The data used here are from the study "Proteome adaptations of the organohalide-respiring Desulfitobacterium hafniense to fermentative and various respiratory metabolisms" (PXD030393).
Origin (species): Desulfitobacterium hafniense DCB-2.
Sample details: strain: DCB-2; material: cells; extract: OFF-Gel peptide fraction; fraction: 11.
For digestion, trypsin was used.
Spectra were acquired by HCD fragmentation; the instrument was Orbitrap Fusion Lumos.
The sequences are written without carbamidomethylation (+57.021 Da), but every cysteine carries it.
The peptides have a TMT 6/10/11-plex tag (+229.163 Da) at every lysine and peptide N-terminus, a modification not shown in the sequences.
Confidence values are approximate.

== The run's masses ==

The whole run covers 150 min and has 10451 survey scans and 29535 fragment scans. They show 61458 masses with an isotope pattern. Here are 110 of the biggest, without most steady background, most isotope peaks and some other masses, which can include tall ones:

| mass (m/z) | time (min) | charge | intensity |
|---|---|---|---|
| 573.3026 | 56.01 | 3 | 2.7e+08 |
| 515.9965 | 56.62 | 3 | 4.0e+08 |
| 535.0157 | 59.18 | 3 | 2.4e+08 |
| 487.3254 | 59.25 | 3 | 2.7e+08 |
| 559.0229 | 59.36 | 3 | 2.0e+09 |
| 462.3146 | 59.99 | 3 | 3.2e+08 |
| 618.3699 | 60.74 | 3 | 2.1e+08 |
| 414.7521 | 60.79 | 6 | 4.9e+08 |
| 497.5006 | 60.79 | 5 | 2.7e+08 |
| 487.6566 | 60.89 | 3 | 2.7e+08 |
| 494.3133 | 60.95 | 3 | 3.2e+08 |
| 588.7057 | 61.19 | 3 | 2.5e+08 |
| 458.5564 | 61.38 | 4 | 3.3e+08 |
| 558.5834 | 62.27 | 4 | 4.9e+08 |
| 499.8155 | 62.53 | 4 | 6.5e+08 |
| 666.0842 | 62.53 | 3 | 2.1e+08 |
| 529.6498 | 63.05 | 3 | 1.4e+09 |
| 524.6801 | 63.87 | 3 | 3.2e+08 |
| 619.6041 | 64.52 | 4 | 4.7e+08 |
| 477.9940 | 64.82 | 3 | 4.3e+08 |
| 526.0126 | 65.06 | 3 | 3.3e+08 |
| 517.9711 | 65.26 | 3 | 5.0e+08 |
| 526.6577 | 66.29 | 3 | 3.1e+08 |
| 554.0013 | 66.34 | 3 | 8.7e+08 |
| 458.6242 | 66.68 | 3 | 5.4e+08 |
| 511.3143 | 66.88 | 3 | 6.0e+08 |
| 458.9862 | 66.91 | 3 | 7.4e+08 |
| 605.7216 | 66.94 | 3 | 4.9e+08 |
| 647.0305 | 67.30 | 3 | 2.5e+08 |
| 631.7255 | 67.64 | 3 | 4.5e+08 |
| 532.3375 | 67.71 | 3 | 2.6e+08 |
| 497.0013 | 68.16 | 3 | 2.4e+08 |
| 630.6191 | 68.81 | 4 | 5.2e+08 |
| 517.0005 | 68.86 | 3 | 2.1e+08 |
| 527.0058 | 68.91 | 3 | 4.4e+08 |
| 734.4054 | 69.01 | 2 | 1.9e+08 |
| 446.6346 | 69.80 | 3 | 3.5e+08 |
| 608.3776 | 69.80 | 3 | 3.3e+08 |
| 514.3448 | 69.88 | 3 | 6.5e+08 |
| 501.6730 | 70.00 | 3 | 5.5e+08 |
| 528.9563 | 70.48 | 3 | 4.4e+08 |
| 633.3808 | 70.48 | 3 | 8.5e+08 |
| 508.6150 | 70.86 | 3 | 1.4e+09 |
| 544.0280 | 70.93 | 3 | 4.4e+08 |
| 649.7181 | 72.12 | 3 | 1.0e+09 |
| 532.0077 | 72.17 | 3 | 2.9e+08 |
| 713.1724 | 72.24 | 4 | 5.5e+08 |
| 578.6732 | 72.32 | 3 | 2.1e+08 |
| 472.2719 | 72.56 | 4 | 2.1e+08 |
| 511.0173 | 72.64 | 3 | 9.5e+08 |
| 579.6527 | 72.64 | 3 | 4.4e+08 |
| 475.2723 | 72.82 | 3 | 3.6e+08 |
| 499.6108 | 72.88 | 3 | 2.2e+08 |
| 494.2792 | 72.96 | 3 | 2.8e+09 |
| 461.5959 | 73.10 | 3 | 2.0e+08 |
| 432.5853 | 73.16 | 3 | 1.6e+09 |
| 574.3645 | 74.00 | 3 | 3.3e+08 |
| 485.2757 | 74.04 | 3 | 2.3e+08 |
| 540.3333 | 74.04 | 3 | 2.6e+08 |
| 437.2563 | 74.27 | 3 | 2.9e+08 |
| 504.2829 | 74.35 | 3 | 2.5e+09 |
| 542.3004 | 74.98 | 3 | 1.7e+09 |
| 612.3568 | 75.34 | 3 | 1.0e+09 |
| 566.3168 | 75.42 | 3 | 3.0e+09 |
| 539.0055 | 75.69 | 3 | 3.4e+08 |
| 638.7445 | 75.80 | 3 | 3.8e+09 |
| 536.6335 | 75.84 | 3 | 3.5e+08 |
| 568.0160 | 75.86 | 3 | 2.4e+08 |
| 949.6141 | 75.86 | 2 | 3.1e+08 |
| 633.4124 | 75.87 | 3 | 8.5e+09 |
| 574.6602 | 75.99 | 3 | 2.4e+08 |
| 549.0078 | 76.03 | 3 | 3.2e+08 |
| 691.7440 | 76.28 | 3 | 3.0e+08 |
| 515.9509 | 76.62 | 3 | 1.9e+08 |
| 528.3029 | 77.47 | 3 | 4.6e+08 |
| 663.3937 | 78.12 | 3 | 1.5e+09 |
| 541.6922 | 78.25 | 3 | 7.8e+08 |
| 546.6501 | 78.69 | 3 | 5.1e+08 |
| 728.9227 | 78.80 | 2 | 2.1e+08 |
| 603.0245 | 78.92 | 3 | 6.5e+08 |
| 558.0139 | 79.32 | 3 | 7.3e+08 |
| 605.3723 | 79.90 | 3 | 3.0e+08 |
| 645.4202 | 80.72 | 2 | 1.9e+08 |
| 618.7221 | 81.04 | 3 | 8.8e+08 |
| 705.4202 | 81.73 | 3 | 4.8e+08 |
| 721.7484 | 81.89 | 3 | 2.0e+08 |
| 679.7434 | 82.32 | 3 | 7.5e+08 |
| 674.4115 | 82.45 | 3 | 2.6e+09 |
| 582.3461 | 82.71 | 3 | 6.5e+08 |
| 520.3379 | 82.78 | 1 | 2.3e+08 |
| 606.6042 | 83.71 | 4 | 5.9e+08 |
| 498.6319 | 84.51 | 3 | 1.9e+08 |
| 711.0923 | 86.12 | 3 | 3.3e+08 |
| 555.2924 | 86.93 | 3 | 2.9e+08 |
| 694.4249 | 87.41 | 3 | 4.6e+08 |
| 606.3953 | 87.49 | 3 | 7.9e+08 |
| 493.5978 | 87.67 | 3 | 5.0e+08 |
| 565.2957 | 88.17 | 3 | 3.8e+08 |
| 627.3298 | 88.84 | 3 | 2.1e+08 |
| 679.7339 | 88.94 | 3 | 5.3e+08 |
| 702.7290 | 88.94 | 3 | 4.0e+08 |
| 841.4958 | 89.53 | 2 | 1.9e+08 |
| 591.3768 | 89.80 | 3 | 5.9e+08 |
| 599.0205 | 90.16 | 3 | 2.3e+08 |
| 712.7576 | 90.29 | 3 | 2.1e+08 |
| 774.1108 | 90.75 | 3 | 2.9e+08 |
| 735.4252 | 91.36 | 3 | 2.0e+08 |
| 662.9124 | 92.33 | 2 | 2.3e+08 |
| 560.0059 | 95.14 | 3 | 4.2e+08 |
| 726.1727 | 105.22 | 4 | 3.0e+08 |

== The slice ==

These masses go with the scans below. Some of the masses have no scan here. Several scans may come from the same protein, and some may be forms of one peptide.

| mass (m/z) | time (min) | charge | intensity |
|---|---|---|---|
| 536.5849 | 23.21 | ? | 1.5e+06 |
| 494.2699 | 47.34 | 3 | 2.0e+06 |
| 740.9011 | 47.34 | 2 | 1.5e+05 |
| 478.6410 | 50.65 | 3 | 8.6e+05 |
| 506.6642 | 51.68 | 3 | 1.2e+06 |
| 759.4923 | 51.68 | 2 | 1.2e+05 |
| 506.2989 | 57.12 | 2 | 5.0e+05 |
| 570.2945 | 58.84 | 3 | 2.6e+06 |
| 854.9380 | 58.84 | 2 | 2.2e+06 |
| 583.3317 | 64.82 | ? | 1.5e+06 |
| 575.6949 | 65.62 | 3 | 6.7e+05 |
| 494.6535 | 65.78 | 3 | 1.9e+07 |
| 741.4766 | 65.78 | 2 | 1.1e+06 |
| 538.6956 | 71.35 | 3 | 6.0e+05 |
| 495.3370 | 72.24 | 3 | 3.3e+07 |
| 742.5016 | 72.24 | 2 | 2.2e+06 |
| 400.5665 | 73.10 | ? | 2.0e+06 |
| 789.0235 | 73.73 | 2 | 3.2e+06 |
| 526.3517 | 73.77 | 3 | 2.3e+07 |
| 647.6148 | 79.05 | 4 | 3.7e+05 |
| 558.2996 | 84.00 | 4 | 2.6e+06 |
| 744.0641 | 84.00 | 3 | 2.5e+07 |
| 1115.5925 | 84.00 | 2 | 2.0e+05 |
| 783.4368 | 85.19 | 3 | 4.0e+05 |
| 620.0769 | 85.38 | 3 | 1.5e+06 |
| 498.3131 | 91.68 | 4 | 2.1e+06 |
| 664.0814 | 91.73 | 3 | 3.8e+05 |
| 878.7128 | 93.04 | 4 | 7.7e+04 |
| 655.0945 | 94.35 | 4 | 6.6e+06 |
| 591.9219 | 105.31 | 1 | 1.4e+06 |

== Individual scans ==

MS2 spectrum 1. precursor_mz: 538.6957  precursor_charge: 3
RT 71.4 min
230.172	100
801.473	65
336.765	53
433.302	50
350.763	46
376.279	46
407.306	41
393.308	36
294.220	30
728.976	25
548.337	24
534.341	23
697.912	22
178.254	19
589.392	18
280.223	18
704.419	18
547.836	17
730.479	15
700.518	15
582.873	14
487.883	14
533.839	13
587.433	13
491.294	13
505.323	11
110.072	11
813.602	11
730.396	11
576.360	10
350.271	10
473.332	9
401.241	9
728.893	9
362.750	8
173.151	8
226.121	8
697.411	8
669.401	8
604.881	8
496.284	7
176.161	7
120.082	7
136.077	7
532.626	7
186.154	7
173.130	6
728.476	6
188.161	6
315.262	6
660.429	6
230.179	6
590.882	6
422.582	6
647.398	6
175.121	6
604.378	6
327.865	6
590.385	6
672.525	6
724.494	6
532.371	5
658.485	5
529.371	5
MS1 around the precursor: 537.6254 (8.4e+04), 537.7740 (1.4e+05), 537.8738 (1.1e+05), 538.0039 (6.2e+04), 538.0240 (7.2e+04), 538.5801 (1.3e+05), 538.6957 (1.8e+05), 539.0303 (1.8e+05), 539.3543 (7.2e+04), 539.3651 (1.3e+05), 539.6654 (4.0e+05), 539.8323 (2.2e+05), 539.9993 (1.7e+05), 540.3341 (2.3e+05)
Sequences that fit:
#1 KIIPGAAEK, confident, 99%
Source protein: Extracellular solute-binding protein family 5 (Dhaf_3016, B8FZX8)
Fragment ions:
376.279	y1
505.323	y2
576.360	y3
647.398	y4
704.419	y5
801.473	y6
401.241	y6(2+)
587.433	b1
294.220	b1(2+)
700.518	b2
350.763	b2(2+)
813.602	b3
407.306	b3(2+)
672.525	a2
226.121	internal PGA
230.172	whole tag

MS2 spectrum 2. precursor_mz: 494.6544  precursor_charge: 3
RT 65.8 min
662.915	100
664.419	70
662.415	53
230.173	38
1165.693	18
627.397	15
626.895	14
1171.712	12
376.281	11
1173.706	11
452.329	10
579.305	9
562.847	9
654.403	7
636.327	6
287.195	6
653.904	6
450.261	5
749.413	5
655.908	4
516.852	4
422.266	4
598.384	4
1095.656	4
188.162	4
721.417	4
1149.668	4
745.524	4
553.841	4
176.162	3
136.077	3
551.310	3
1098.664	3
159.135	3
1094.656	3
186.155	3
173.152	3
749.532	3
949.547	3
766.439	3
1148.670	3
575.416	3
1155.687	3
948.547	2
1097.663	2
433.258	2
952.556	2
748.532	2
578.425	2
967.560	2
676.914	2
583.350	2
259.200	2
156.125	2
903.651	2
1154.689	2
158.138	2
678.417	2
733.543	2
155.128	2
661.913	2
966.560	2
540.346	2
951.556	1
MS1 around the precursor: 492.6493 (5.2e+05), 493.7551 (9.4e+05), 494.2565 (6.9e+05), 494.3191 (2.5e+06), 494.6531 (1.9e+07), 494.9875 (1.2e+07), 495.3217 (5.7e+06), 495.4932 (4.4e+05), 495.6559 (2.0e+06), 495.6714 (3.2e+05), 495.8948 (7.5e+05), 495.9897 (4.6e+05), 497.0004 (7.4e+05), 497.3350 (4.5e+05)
Sequences that fit:
#1 GYEGLKK, confident, 99%
Source protein: NADH dehydrogenase (Quinone) (Dhaf_1397, B8FNS8)
Fragment ions:
376.281	y1
733.543	y2
903.651	y4
452.329	y4(2+)
516.852	y5(2+)
598.384	y6(2+)
287.195	b1
450.261	b2
579.305	b3
636.327	b4
749.413	b5
553.841	b6(2+)
259.200	a1
422.266	a2
551.310	a3
721.417	a5
136.077	immonium Y
230.173	whole tag

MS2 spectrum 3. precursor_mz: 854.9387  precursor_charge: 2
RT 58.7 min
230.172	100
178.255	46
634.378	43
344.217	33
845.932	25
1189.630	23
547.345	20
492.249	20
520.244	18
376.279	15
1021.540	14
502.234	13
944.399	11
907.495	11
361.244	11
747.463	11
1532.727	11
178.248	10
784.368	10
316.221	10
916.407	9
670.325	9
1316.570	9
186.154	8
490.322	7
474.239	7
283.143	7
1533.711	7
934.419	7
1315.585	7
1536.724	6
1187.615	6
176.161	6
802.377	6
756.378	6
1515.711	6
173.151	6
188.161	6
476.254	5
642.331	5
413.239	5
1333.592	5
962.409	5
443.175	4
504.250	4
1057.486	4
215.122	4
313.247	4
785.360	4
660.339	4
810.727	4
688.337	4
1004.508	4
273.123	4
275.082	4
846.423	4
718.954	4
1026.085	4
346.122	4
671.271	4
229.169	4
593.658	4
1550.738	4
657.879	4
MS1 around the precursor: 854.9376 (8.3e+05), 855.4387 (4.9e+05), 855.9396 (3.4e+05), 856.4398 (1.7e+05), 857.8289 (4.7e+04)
Sequences that fit:
#1 NCP(ox)ANCISGNK, likely, 70%
Source protein: NADH dehydrogenase (Quinone) (Dhaf_1397, B8FNS8), if the peptide is right
Fragment ions:
376.279	y1
490.322	y2
547.345	y3
634.378	y4
747.463	y5
907.495	y6
1021.540	y7
344.217	b1
504.250	b2
688.337	b4
802.377	b5
962.409	b6
1333.592	b10
1004.508	y7-17
1187.615	y9-18
670.325	b4-18
784.368	b5-18
785.360	b5-17
944.399	b6-18
1057.486	b7-18
1315.585	b10-18
1316.570	b10-17
316.221	a1
476.254	a2
660.339	a4
934.419	a6
845.932	parent-18(2+)
846.423	parent-17(2+)
275.082	internal NC
346.122	internal ANC
230.172	whole tag

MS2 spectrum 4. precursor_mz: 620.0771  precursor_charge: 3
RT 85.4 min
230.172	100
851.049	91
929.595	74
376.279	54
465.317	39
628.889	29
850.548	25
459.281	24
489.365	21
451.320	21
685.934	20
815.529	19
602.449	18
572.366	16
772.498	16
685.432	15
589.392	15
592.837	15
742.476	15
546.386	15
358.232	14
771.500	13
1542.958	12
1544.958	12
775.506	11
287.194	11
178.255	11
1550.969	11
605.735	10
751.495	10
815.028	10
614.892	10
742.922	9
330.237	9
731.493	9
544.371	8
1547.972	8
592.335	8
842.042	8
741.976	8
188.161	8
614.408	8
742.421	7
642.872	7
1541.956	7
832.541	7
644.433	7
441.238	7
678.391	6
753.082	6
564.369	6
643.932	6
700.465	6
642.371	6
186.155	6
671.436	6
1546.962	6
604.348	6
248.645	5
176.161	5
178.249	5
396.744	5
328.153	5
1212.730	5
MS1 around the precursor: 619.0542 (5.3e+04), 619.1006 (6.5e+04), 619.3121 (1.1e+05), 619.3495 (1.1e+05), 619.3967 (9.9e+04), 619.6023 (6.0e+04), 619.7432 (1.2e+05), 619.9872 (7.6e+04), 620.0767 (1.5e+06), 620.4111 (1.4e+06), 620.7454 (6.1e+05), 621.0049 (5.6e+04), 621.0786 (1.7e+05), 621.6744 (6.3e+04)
Sequences that fit:
#1 GATLKPTELIK, confident, 99%
Source protein: Metal-dependent carboxypeptidase (Dhaf_2889, B8FXJ3)
Fragment ions:
376.279	y1
489.365	y2
602.449	y3
731.493	y4
832.541	y5
929.595	y6
643.932	y7(2+)
287.194	b1
358.232	b2
459.281	b3
572.366	b4
465.317	b5(2+)
564.369	b7(2+)
628.889	b8(2+)
685.432	b9(2+)
741.976	b10(2+)
330.237	a2
544.371	a4
328.153	internal PTE
441.238	internal PTEL
230.172	whole tag
644.433	y7(2+) isotope
685.934	b9(2+) isotope

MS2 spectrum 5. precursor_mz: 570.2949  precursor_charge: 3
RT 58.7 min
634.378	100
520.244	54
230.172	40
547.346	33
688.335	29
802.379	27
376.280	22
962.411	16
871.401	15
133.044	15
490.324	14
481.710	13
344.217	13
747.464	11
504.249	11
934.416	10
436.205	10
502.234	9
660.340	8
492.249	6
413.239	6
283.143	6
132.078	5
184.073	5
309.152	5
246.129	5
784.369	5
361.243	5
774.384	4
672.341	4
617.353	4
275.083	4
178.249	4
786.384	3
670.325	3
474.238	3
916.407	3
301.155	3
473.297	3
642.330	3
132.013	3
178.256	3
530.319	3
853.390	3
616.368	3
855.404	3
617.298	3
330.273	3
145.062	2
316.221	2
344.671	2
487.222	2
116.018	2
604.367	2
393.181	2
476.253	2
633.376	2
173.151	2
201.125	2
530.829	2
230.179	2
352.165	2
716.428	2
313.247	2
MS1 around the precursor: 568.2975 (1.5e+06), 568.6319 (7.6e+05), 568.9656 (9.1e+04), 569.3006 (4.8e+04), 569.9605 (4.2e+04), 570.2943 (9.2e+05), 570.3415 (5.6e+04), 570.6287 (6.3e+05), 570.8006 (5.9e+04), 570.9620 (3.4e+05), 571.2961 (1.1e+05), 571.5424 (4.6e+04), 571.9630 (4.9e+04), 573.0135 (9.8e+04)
Sequences that fit:
#1 NCP(ox)ANCISGNK, probable, 90%
Source protein: NADH dehydrogenase (Quinone) (Dhaf_1397, B8FNS8)
Fragment ions:
376.280	y1
490.324	y2
547.346	y3
634.378	y4
747.464	y5
344.217	b1
504.249	b2
617.298	b3
688.335	b4
802.379	b5
962.411	b6
473.297	y2-17
530.319	y3-17
616.368	y4-18
617.353	y4-17
487.222	b2-17
670.325	b4-18
784.369	b5-18
316.221	a1
476.253	a2
660.340	a4
774.384	a5
934.416	a6
145.062	internal SG
201.125	internal IS
275.083	internal NC
133.044	immonium C(cam)
230.172	whole tag

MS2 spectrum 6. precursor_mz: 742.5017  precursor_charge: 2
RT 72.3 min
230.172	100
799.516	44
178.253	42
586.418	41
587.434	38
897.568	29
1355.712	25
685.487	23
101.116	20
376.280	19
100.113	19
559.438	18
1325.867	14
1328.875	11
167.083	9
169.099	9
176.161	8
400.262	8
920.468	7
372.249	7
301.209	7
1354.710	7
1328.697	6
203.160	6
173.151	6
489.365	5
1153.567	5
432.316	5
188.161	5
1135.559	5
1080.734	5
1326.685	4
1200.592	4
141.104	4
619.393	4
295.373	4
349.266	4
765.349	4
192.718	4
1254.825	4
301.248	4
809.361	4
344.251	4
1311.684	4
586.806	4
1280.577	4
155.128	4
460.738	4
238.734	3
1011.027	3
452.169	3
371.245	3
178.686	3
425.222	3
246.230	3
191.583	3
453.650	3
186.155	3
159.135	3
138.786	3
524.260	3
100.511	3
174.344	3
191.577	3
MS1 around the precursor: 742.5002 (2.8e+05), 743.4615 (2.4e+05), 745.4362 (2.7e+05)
Sequences that fit:
#1 KPDVPLK, probable, 95%
Source protein: Transcriptional regulator, XRE family (Dhaf_1034, B8FZM0)
Fragment ions:
376.280	y1
489.365	y2
586.418	y3
685.487	y4
897.568	y6
587.434	b1
799.516	b3
559.438	a1
230.172	whole tag

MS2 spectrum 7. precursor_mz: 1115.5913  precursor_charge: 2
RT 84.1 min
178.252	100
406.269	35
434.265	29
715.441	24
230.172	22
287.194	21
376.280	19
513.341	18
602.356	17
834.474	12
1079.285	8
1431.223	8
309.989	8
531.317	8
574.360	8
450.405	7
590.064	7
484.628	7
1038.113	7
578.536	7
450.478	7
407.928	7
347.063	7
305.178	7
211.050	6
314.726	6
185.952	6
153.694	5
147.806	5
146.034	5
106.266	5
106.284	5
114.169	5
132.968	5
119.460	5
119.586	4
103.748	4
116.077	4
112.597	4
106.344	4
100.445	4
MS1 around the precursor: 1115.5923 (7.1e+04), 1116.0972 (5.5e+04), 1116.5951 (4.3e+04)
Sequences that fit:
#1 GFPAITYSTNDSAYHK, confident, 99%
Source protein: Extracellular solute-binding protein family 5 (Dhaf_3016, B8FZX8)
Fragment ions:
376.280	y1
513.341	y2
834.474	y5
287.194	b1
434.265	b2
531.317	b3
602.356	b4
715.441	b5
406.269	a2
574.360	a4
230.172	whole tag

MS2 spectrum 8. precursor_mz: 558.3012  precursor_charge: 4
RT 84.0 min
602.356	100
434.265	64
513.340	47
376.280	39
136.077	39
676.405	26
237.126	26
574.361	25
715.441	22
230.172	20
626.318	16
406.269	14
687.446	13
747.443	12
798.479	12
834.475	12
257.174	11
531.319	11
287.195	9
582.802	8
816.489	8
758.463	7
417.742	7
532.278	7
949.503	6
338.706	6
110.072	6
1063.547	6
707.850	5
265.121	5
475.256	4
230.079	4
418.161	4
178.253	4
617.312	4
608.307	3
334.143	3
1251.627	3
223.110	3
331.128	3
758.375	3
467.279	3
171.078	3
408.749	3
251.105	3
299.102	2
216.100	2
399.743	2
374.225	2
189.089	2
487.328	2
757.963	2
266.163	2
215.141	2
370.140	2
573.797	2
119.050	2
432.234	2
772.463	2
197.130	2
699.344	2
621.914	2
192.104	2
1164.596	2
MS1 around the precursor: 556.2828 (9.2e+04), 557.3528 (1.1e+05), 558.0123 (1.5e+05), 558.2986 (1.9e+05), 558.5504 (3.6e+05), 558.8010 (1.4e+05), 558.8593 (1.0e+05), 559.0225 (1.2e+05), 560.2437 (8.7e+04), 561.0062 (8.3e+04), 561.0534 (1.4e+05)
Same neutral mass as scan 7, at another charge and at about the same time. Shared peaks include scan 7's b1, b2, b3, b4, b5, y1, y2 and y5.
Sequences that fit:
#1 GFPAITYSTNDSAYHK, confident, 99%
Source protein: Extracellular solute-binding protein family 5 (Dhaf_3016, B8FZX8)
Fragment ions:
376.280	y1
513.340	y2
257.174	y2(2+)
676.405	y3
338.706	y3(2+)
747.443	y4
374.225	y4(2+)
834.475	y5
417.742	y5(2+)
949.503	y6
475.256	y6(2+)
1063.547	y7
532.278	y7(2+)
1164.596	y8
582.802	y8(2+)
1251.627	y9
626.318	y9(2+)
707.850	y10(2+)
758.375	y11(2+)
287.195	b1
434.265	b2
531.319	b3
602.356	b4
715.441	b5
816.489	b6
573.797	y8-18(2+)
617.312	y9-18(2+)
699.344	y10-17(2+)
798.479	b6-18
406.269	a2
574.361	a4
687.446	a5
171.078	internal ST-18
189.089	internal ST
197.130	internal IT-18
215.141	internal IT
216.100	internal TN
223.110	internal YS-28
230.079	internal ND
237.126	internal TY-28
251.105	internal YS
265.121	internal TY
331.128	internal TND
418.161	internal STND
110.072	immonium H
136.077	immonium Y
230.172	whole tag

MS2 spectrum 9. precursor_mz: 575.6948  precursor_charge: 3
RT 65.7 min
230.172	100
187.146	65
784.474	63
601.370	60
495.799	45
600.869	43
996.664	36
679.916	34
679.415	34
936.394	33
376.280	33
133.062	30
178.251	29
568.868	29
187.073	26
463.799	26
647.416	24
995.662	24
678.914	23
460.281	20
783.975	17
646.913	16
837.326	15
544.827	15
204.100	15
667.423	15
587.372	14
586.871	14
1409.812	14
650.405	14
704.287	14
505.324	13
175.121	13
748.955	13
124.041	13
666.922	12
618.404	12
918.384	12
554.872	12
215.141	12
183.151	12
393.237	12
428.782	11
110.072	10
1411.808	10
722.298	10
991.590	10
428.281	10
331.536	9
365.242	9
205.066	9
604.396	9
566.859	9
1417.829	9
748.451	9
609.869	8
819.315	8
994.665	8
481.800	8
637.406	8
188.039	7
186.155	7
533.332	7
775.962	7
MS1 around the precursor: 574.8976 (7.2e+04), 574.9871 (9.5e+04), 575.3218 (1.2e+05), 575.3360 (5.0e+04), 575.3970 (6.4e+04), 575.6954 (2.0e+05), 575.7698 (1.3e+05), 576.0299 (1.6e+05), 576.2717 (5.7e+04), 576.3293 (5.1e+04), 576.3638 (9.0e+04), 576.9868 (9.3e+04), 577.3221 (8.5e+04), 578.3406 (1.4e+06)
Sequences that fit:
#1 YTVNGKVEK, probable, 90%
Source protein: ATP synthase epsilon chain (atpC, B8FZ33)
Fragment ions:
376.280	y1
505.324	y2
604.396	y3
566.859	y6(2+)
666.922	y8(2+)
393.237	b1
365.242	a1
230.172	whole tag
667.423	y8(2+) isotope

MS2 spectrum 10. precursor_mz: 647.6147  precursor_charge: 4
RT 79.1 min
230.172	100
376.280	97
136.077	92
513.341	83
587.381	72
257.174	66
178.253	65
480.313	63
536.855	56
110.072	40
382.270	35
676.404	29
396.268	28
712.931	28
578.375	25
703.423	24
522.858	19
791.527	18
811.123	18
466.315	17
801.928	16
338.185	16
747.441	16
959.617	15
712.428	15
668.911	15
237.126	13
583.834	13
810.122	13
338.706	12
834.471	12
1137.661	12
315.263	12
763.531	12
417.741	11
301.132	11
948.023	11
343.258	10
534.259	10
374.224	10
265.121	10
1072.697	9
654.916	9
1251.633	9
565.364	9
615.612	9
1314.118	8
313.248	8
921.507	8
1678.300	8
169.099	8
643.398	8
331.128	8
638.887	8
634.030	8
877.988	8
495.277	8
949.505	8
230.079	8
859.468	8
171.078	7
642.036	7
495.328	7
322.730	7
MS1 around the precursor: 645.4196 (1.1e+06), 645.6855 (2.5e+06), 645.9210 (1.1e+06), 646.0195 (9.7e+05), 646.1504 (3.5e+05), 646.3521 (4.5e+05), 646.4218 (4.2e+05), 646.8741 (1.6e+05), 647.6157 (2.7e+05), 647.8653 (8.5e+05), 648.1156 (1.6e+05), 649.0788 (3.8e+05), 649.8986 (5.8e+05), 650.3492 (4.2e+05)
Against scan 8, this peptide measures about 357.25 Da heavier. Shared peaks include scan 8's y3, y3(2+), y4, y4(2+), y5, y5(2+), y6 and y9. Shifted by that mass: that scan's b2 to 791.527 (b3 here), b4 to 959.617 (b5 here), b5 to 1072.697 (b6 here).
Sequences that fit:
#1 KGFPAITYSTNDSAYHK, confident, 99%
Source protein: Extracellular solute-binding protein family 5 (Dhaf_3016, B8FZX8)
Fragment ions:
376.280	y1
513.341	y2
257.174	y2(2+)
676.404	y3
338.706	y3(2+)
747.441	y4
374.224	y4(2+)
834.471	y5
417.741	y5(2+)
949.505	y6
1251.633	y9
322.730	b2(2+)
791.527	b3
396.268	b3(2+)
959.617	b5
480.313	b5(2+)
1072.697	b6
536.855	b6(2+)
587.381	b7(2+)
668.911	b8(2+)
712.428	b9(2+)
495.328	y2-18
578.375	b7-18(2+)
703.423	b9-18(2+)
763.531	a3
169.099	internal PA
230.079	internal ND
237.126	internal TY-28
265.121	internal TY
301.132	internal YH
331.128	internal TND
110.072	immonium H
136.077	immonium Y
230.172	whole tag

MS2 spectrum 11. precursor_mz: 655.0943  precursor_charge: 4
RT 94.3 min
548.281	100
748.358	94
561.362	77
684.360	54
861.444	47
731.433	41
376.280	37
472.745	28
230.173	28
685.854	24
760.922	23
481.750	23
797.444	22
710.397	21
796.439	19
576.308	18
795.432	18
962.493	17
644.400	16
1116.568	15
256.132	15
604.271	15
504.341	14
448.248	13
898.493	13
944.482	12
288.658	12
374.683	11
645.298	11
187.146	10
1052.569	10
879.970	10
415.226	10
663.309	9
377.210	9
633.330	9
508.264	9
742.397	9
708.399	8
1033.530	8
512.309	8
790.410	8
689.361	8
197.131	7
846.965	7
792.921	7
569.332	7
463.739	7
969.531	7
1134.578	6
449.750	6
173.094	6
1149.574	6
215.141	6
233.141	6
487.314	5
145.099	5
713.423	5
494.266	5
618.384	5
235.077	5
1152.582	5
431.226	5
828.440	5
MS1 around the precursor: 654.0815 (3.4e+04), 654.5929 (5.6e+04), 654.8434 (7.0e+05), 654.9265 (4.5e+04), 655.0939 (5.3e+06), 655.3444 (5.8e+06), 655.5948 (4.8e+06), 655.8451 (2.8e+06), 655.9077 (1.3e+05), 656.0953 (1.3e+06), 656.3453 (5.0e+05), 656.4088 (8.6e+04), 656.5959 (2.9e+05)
Sequences that fit:
#1 M(ox)IGNEAAMAVVWSGDAVFM(ox)K, unlikely, 35%
#2 M(ox)IGNEAAM(ox)AVVWSGDAVFMK, unlikely, 10%
Same sequence; the site is what is uncertain.
Source protein: Extracellular solute-binding protein family 1 (Dhaf_2583, B8FVA1), if the peptide is right
Fragment ions (first sequence):
376.280	y1
742.397	y11(2+)
377.210	b1
790.410	b5
861.444	b6
684.360	y10-17(2+)
797.444	b6-64
230.173	whole tag

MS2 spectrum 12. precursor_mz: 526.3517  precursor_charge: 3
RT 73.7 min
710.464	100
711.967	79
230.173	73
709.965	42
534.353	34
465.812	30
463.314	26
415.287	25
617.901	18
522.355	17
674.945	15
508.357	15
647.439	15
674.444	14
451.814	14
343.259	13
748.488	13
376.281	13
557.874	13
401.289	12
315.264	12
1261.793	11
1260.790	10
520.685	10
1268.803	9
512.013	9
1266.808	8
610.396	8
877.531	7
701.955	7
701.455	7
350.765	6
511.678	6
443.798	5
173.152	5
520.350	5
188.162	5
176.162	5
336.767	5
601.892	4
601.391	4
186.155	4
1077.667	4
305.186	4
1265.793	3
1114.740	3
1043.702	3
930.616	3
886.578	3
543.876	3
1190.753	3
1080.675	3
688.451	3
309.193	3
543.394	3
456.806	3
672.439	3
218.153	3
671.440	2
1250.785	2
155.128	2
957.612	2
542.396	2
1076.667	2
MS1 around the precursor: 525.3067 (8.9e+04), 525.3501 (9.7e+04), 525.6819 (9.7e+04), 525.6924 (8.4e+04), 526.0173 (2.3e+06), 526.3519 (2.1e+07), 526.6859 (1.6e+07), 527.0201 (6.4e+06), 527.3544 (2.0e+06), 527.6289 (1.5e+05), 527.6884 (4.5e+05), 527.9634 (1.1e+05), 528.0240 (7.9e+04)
Sequences that fit:
#1 IKETLASK, confident, 99%
Source protein: Band 7 protein (Dhaf_0815, B8FWZ2)
Fragment ions:
376.281	y1
463.314	y2
534.353	y3
647.439	y4
748.488	y5
877.531	y6
617.901	y7(2+)
343.259	b1
350.765	b2(2+)
415.287	b3(2+)
930.616	b4
465.812	b4(2+)
1043.702	b5
522.355	b5(2+)
1114.740	b6
557.874	b6(2+)
601.391	b7(2+)
456.806	b4-18(2+)
315.264	a1
520.350	parent-18(3+)
230.173	whole tag
601.892	b7(2+) isotope

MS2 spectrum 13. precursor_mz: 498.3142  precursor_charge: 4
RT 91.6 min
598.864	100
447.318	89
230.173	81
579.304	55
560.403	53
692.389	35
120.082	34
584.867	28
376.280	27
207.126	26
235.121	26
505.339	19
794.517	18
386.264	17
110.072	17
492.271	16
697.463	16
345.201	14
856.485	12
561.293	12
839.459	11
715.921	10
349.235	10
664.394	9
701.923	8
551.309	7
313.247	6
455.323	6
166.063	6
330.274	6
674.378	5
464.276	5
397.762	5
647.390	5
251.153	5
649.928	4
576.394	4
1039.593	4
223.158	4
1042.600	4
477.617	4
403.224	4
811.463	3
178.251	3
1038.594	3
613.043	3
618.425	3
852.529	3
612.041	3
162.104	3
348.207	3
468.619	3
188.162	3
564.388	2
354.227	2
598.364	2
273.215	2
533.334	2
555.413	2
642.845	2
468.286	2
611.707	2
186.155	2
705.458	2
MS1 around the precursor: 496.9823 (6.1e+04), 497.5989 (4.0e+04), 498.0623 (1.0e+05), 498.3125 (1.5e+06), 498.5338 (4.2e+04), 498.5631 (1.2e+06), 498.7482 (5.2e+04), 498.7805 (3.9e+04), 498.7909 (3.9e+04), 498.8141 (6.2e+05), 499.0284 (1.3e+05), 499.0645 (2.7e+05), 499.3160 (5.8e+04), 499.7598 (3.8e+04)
Sequences that fit:
#1 DFSIFKPHLAK, confident, 99%
Source protein: Metal-dependent carboxypeptidase (Dhaf_2889, B8FXJ3)
Fragment ions:
376.280	y1
447.318	y2
560.403	y3
697.463	y4
349.235	y4(2+)
794.517	y5
397.762	y5(2+)
576.394	y6(2+)
649.928	y7(2+)
345.201	b1
492.271	b2
579.304	b3
692.389	b4
839.459	b5
598.864	b6(2+)
647.390	b7(2+)
715.921	b8(2+)
477.617	b8(3+)
561.293	b3-18
674.378	b4-18
464.276	a2
551.309	a3
664.394	a4
811.463	a5
207.126	internal PH-28
223.158	internal HL-28
235.121	internal PH
251.153	internal HL
348.207	internal PHL
455.323	internal KP
505.339	internal FK
618.425	internal IFK
705.458	internal SIFK
110.072	immonium H
120.082	immonium F
230.173	whole tag

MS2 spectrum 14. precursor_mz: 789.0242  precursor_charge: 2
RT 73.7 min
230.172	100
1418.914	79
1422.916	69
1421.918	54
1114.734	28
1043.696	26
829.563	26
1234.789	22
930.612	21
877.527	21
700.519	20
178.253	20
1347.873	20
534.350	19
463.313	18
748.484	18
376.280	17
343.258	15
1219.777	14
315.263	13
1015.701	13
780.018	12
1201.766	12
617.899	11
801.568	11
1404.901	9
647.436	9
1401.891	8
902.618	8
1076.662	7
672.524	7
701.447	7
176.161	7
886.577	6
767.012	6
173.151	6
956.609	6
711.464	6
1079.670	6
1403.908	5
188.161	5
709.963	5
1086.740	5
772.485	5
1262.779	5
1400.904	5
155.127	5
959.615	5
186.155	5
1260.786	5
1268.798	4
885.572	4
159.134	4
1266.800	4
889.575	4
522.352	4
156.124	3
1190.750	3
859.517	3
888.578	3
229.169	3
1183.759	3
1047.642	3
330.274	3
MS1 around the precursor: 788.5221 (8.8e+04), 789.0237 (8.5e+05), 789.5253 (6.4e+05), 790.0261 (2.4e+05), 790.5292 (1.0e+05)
The same neutral mass as scan 12, at another charge and at about the same time. Recurring here: that scan's b6, y1, y2, y3, y4, y5, y6 and y7(2+).
Sequences that fit:
#1 IKETLASK, confident, 99%
Source protein: Band 7 protein (Dhaf_0815, B8FWZ2)
Fragment ions:
376.280	y1
463.313	y2
534.350	y3
647.436	y4
748.484	y5
877.527	y6
1234.789	y7
617.899	y7(2+)
343.258	b1
700.519	b2
829.563	b3
930.612	b4
1043.696	b5
522.352	b5(2+)
1114.734	b6
1201.766	b7
859.517	y6-18
1183.759	b7-18
315.263	a1
672.524	a2
801.568	a3
902.618	a4
1015.701	a5
1086.740	a6
780.018	parent-18(2+)
701.447	internal KETL
230.172	whole tag

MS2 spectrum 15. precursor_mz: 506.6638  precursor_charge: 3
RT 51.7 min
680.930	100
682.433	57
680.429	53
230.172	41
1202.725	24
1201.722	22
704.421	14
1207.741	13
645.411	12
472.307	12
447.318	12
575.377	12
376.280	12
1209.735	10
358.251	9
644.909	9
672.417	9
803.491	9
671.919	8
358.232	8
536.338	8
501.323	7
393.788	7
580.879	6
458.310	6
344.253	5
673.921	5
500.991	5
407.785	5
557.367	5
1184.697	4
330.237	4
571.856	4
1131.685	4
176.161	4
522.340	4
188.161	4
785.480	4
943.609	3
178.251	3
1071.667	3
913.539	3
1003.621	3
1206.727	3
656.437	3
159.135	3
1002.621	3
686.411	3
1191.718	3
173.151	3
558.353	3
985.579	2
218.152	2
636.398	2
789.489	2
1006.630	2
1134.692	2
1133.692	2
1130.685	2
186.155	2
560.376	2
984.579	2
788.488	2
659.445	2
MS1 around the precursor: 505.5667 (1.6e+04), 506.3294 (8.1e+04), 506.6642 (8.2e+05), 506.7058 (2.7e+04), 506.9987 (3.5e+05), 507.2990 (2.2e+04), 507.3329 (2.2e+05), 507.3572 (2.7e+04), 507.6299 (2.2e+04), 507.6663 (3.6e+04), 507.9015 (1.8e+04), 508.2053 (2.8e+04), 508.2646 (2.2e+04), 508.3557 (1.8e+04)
Sequences that fit:
#1 QKVEQAK, confident, 99%
Source protein: Band 7 protein (Dhaf_0815, B8FWZ2)
Fragment ions:
376.280	y1
447.318	y2
575.377	y3
704.421	y4
803.491	y5
580.879	y6(2+)
358.232	b1
358.251	b2(2+)
407.785	b3(2+)
943.609	b4
472.307	b4(2+)
1071.667	b5
536.338	b5(2+)
571.856	b6(2+)
557.367	y3-18
558.353	y3-17
686.411	y4-18
785.480	y5-18
330.237	a1
500.991	parent-17(3+)
230.172	whole tag
501.323	parent-17(3+) isotope

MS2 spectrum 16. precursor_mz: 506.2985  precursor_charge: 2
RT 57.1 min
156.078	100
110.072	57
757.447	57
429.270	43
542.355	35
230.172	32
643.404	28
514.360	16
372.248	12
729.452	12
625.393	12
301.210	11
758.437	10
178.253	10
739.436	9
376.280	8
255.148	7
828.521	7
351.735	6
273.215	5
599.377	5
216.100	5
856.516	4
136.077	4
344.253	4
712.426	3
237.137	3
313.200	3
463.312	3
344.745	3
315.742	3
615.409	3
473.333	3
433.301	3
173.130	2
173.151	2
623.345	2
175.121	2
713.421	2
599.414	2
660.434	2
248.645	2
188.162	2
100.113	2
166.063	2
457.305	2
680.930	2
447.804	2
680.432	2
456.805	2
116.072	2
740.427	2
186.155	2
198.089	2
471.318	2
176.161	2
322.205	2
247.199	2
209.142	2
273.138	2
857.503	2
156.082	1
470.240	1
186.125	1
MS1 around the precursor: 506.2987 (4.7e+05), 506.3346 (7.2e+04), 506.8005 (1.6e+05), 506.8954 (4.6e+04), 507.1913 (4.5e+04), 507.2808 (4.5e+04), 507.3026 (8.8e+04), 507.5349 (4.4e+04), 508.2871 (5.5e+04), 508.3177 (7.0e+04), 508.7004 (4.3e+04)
Sequences that fit:
#1 AAGITNVH, confident, 99%
Source protein: 4-phytase (Dhaf_0453, B8G1Z7)
Fragment ions:
156.078	y1
255.148	y2
470.240	y4
301.210	b1
372.248	b2
429.270	b3
542.355	b4
643.404	b5
757.447	b6
856.516	b7
237.137	y2-18
625.393	b5-18
739.436	b6-18
740.427	b6-17
273.215	a1
344.253	a2
514.360	a4
615.409	a5
729.452	a6
828.521	a7
198.089	internal TN-18
216.100	internal TN
110.072	immonium H
230.172	whole tag

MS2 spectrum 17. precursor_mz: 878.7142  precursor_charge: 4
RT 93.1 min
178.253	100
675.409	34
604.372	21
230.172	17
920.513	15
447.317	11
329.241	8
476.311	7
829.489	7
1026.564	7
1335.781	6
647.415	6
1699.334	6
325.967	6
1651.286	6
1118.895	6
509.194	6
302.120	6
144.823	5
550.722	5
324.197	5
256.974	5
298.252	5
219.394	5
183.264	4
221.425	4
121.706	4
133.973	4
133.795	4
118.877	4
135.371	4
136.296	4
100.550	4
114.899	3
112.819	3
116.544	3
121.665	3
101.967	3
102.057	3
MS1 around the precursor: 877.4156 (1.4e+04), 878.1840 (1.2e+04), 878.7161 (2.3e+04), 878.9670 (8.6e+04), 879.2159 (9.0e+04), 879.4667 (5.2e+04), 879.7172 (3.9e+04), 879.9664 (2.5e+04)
Sequences that fit:
#1 VFQAPGM(ox)NINYM(ox)AYNTSKAPFNDAK, probable, 90%
Source protein: 4-phytase (Dhaf_0453, B8G1Z7)
Fragment ions:
447.317	y2
920.513	y6
329.241	b1
476.311	b2
604.372	b3
675.409	b4
829.489	b6
1026.564	b8-64
647.415	a4
302.120	internal PGM(ox)
230.172	whole tag

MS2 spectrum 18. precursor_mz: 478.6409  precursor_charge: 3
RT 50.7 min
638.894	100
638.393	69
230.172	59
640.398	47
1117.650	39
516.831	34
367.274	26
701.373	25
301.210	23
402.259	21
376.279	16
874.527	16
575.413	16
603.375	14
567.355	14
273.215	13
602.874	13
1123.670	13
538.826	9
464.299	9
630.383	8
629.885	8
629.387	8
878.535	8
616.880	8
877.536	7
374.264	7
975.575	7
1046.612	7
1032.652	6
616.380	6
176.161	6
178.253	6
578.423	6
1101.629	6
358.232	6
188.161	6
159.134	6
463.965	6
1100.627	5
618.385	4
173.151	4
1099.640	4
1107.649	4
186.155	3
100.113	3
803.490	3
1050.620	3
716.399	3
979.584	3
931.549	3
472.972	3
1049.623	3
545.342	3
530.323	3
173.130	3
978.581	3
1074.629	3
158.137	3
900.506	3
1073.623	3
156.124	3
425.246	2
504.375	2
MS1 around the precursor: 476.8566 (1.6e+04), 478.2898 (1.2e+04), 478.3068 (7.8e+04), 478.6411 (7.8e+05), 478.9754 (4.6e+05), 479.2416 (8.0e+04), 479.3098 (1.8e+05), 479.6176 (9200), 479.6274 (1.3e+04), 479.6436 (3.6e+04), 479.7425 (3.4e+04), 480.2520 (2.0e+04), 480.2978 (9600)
Sequences that fit:
#1 ATPSDKK, probable, 85%
Source protein: NADH dehydrogenase (Quinone) (Dhaf_1397, B8FNS8)
Fragment ions:
376.279	y1
367.274	y2(2+)
1032.652	y5
516.831	y5(2+)
567.355	y6(2+)
301.210	b1
402.259	b2
701.373	b5
273.215	a1
374.264	a2
230.172	whole tag

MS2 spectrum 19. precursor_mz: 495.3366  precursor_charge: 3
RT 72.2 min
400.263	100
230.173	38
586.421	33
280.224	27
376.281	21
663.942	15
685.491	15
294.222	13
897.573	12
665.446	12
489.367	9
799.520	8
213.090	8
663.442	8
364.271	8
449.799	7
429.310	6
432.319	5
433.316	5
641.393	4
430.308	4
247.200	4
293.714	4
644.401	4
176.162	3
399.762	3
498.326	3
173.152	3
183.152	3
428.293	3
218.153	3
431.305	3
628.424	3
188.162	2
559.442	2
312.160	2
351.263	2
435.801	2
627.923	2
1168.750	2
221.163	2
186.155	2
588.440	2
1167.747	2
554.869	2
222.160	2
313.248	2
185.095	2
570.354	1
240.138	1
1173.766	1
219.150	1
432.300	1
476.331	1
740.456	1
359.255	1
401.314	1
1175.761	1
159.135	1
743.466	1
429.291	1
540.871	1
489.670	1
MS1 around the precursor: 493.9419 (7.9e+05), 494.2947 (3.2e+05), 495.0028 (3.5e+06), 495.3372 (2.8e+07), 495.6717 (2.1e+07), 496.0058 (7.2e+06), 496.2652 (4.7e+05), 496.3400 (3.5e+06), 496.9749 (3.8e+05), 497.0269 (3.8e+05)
Same neutral mass as scan 6, at another charge and at about the same time. Shared peaks include that scan's b3, y1, y2, y3, y4 and y6.
Sequences that fit:
#1 KPDVPLK, probable, 95%
Source protein: Transcriptional regulator, XRE family (Dhaf_1034, B8FZM0)
Fragment ions:
376.281	y1
489.367	y2
586.421	y3
293.714	y3(2+)
685.491	y4
897.573	y6
294.222	b1(2+)
799.520	b3
400.263	b3(2+)
449.799	b4(2+)
498.326	b5(2+)
554.869	b6(2+)
359.255	y1-17
559.442	a1
185.095	internal PD-28
213.090	internal PD
312.160	internal PDV
230.173	whole tag

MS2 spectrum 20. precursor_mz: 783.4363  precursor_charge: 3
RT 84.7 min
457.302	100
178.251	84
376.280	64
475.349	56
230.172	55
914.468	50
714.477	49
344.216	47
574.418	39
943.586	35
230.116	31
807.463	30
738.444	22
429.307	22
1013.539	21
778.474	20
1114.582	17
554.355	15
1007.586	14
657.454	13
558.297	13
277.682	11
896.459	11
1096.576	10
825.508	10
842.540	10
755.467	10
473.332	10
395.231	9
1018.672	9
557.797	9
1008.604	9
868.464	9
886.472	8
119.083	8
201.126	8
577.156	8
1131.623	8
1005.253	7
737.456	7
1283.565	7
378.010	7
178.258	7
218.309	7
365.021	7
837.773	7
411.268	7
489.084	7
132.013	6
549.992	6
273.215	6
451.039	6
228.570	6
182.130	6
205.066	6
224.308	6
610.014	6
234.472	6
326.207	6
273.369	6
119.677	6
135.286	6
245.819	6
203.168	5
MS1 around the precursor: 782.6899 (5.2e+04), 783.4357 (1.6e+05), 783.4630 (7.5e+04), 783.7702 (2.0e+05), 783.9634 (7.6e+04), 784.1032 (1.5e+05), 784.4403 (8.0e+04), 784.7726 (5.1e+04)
Sequences that fit:
#1 NLPP(ox)SCVTQVTQGM(ox)VVK, likely, 70%
Source protein: Formate dehydrogenase, alpha subunit (Dhaf_1398, B8FNS9), if the peptide is right
Fragment ions:
376.280	y1
475.349	y2
574.418	y3
778.474	y5
1007.586	y7
344.216	b1
457.302	b2
554.355	b3
914.468	b6
1013.539	b7
1114.582	b8
657.454	y4-64
714.477	y5-64
842.540	y6-64
943.586	y7-64
896.459	b6-18
1096.576	b8-18
429.307	a2
886.472	a6
201.126	internal VT
205.066	internal GM(ox)
230.116	internal TQ
230.172	whole tag

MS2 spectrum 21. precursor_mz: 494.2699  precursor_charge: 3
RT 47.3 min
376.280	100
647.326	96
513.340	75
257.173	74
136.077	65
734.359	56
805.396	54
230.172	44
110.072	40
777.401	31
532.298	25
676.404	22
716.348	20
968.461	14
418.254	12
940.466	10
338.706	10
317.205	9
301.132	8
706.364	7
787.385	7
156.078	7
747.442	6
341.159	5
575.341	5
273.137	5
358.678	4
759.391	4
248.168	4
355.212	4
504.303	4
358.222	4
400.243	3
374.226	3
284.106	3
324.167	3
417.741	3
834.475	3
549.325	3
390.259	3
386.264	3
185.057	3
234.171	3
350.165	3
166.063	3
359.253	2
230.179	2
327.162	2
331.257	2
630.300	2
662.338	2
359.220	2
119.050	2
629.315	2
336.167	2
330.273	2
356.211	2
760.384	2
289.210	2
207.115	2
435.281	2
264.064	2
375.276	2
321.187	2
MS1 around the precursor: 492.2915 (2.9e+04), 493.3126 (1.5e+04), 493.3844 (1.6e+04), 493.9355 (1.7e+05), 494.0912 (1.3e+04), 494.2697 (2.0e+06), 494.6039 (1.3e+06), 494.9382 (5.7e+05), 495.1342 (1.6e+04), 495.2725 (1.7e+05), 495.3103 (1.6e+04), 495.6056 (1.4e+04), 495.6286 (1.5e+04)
Against scan 7, this peptide measures about 749.38 Da lighter. Shared peaks include that scan's y1, y2 and y5.
Sequences that fit:
#1 STNDSAYHK, confident, 99%
Source protein: Extracellular solute-binding protein family 5 (Dhaf_3016, B8FZX8)
Fragment ions:
376.280	y1
513.340	y2
257.173	y2(2+)
676.404	y3
338.706	y3(2+)
747.442	y4
374.226	y4(2+)
834.475	y5
417.741	y5(2+)
317.205	b1
418.254	b2
532.298	b3
647.326	b4
734.359	b5
805.396	b6
968.461	b7
359.253	y1-17
400.243	b2-18
629.315	b4-18
630.300	b4-17
716.348	b5-18
787.385	b6-18
289.210	a1
390.259	a2
504.303	a3
706.364	a5
777.401	a6
940.466	a7
273.137	internal YH-28
301.132	internal YH
110.072	immonium H
136.077	immonium Y
230.172	whole tag

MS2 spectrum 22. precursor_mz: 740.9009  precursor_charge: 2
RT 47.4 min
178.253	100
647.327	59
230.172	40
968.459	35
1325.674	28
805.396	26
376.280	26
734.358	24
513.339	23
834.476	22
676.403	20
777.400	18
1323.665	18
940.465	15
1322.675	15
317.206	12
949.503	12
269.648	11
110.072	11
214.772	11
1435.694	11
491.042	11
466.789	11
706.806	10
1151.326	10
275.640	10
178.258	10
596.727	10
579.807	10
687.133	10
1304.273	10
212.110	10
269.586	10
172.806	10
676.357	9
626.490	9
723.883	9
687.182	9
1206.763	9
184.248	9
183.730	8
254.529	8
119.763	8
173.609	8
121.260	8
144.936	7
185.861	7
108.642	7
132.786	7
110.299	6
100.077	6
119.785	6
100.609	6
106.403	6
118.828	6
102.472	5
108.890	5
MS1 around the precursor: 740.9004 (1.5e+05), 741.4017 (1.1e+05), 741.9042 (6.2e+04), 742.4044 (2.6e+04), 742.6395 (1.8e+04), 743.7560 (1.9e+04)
Same neutral mass as scan 21, in a different charge state and at about the same time. Recurring here: scan 21's b4, b5, b6, b7, y1, y2, y3 and y5.
Sequences that fit:
#1 STNDSAYHK, confident, 99%
Source protein: Extracellular solute-binding protein family 5 (Dhaf_3016, B8FZX8)
Fragment ions:
376.280	y1
513.339	y2
676.403	y3
834.476	y5
949.503	y6
317.206	b1
647.327	b4
734.358	b5
805.396	b6
968.459	b7
777.400	a6
940.465	a7
110.072	immonium H
230.172	whole tag

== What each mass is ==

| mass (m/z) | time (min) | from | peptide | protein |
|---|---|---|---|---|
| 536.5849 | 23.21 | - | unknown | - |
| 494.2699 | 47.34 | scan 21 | STNDSAYHK | Extracellular solute-binding protein family 5 (B8FZX8) |
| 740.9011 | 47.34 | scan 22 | STNDSAYHK | Extracellular solute-binding protein family 5 (B8FZX8) |
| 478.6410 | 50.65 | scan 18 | ATPSDKK | NADH dehydrogenase (Quinone) (B8FNS8) |
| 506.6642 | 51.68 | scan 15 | QKVEQAK | Band 7 protein (B8FWZ2) |
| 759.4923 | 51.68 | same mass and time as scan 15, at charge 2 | QKVEQAK | Band 7 protein (B8FWZ2) |
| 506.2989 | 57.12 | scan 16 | AAGITNVH | 4-phytase (B8G1Z7) |
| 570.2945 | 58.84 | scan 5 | NCP(ox)ANCISGNK | NADH dehydrogenase (Quinone) (B8FNS8) |
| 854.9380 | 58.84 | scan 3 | NCP(ox)ANCISGNK (uncertain) | NADH dehydrogenase (Quinone) (B8FNS8), if the peptide is right |
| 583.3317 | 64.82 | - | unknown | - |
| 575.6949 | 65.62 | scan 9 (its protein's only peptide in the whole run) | YTVNGKVEK | atpC (rests on one peptide) |
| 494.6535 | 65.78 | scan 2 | GYEGLKK | NADH dehydrogenase (Quinone) (B8FNS8) |
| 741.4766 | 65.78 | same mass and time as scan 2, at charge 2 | GYEGLKK | NADH dehydrogenase (Quinone) (B8FNS8) |
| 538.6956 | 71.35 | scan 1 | KIIPGAAEK | Extracellular solute-binding protein family 5 (B8FZX8) |
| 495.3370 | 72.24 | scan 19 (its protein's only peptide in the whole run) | KPDVPLK | Transcriptional regulator, XRE family (B8FZM0) (rests on one peptide) |
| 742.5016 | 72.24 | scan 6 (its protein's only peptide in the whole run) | KPDVPLK | Transcriptional regulator, XRE family (B8FZM0) (rests on one peptide) |
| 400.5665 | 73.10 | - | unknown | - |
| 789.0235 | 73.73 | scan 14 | IKETLASK | Band 7 protein (B8FWZ2) |
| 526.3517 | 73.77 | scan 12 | IKETLASK | Band 7 protein (B8FWZ2) |
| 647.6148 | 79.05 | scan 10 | KGFPAITYSTNDSAYHK | Extracellular solute-binding protein family 5 (B8FZX8) |
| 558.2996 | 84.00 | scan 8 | GFPAITYSTNDSAYHK | Extracellular solute-binding protein family 5 (B8FZX8) |
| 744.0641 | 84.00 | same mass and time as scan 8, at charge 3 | GFPAITYSTNDSAYHK | Extracellular solute-binding protein family 5 (B8FZX8) |
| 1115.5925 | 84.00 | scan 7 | GFPAITYSTNDSAYHK | Extracellular solute-binding protein family 5 (B8FZX8) |
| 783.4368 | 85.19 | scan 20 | NLPP(ox)SCVTQVTQGM(ox)VVK (uncertain) | Formate dehydrogenase, alpha subunit (B8FNS9), if the peptide is right |
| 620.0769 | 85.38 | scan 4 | GATLKPTELIK | Metal-dependent carboxypeptidase (B8FXJ3) |
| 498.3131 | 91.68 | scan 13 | DFSIFKPHLAK | Metal-dependent carboxypeptidase (B8FXJ3) |
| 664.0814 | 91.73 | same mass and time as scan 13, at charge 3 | DFSIFKPHLAK | Metal-dependent carboxypeptidase (B8FXJ3) |
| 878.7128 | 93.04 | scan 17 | VFQAPGM(ox)NINYM(ox)AYNTSKAPFNDAK | 4-phytase (B8G1Z7) |
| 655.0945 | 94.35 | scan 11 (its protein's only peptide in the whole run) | M(ox)IGNEAAMAVVWSGDAVFM(ox)K (only a guess) | Extracellular solute-binding protein family 1 (B8FVA1), if the peptide is right (rests on one peptide) |
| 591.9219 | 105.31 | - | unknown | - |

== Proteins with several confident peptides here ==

- Scans 1, 7, 8, 10, 21 and 22: 4 peptides of Extracellular solute-binding protein family 5 (Dhaf_3016, B8FZX8). These scans cover residues 80-88 and 387-403 of its 545 residues.
- Scans 2, 5 and 18: 3 peptides of NADH dehydrogenase (Quinone) (Dhaf_1397, B8FNS8). These scans cover residues 140-146, 183-189 and 558-568 of its 597 residues. Scan 3 may belong here too.
- Scans 4 and 13: 2 peptides of Metal-dependent carboxypeptidase (Dhaf_2889, B8FXJ3). These scans cover residues 126-136 and 466-476 of its 502 residues.
- Scans 12, 14 and 15: 2 peptides of Band 7 protein (Dhaf_0815, B8FWZ2). These scans cover residues 159-166 and 218-224 of its 278 residues.
- Scans 16 and 17: 2 peptides of 4-phytase (Dhaf_0453, B8G1Z7). These scans cover residues 280-304 and 361-368 of its 526 residues.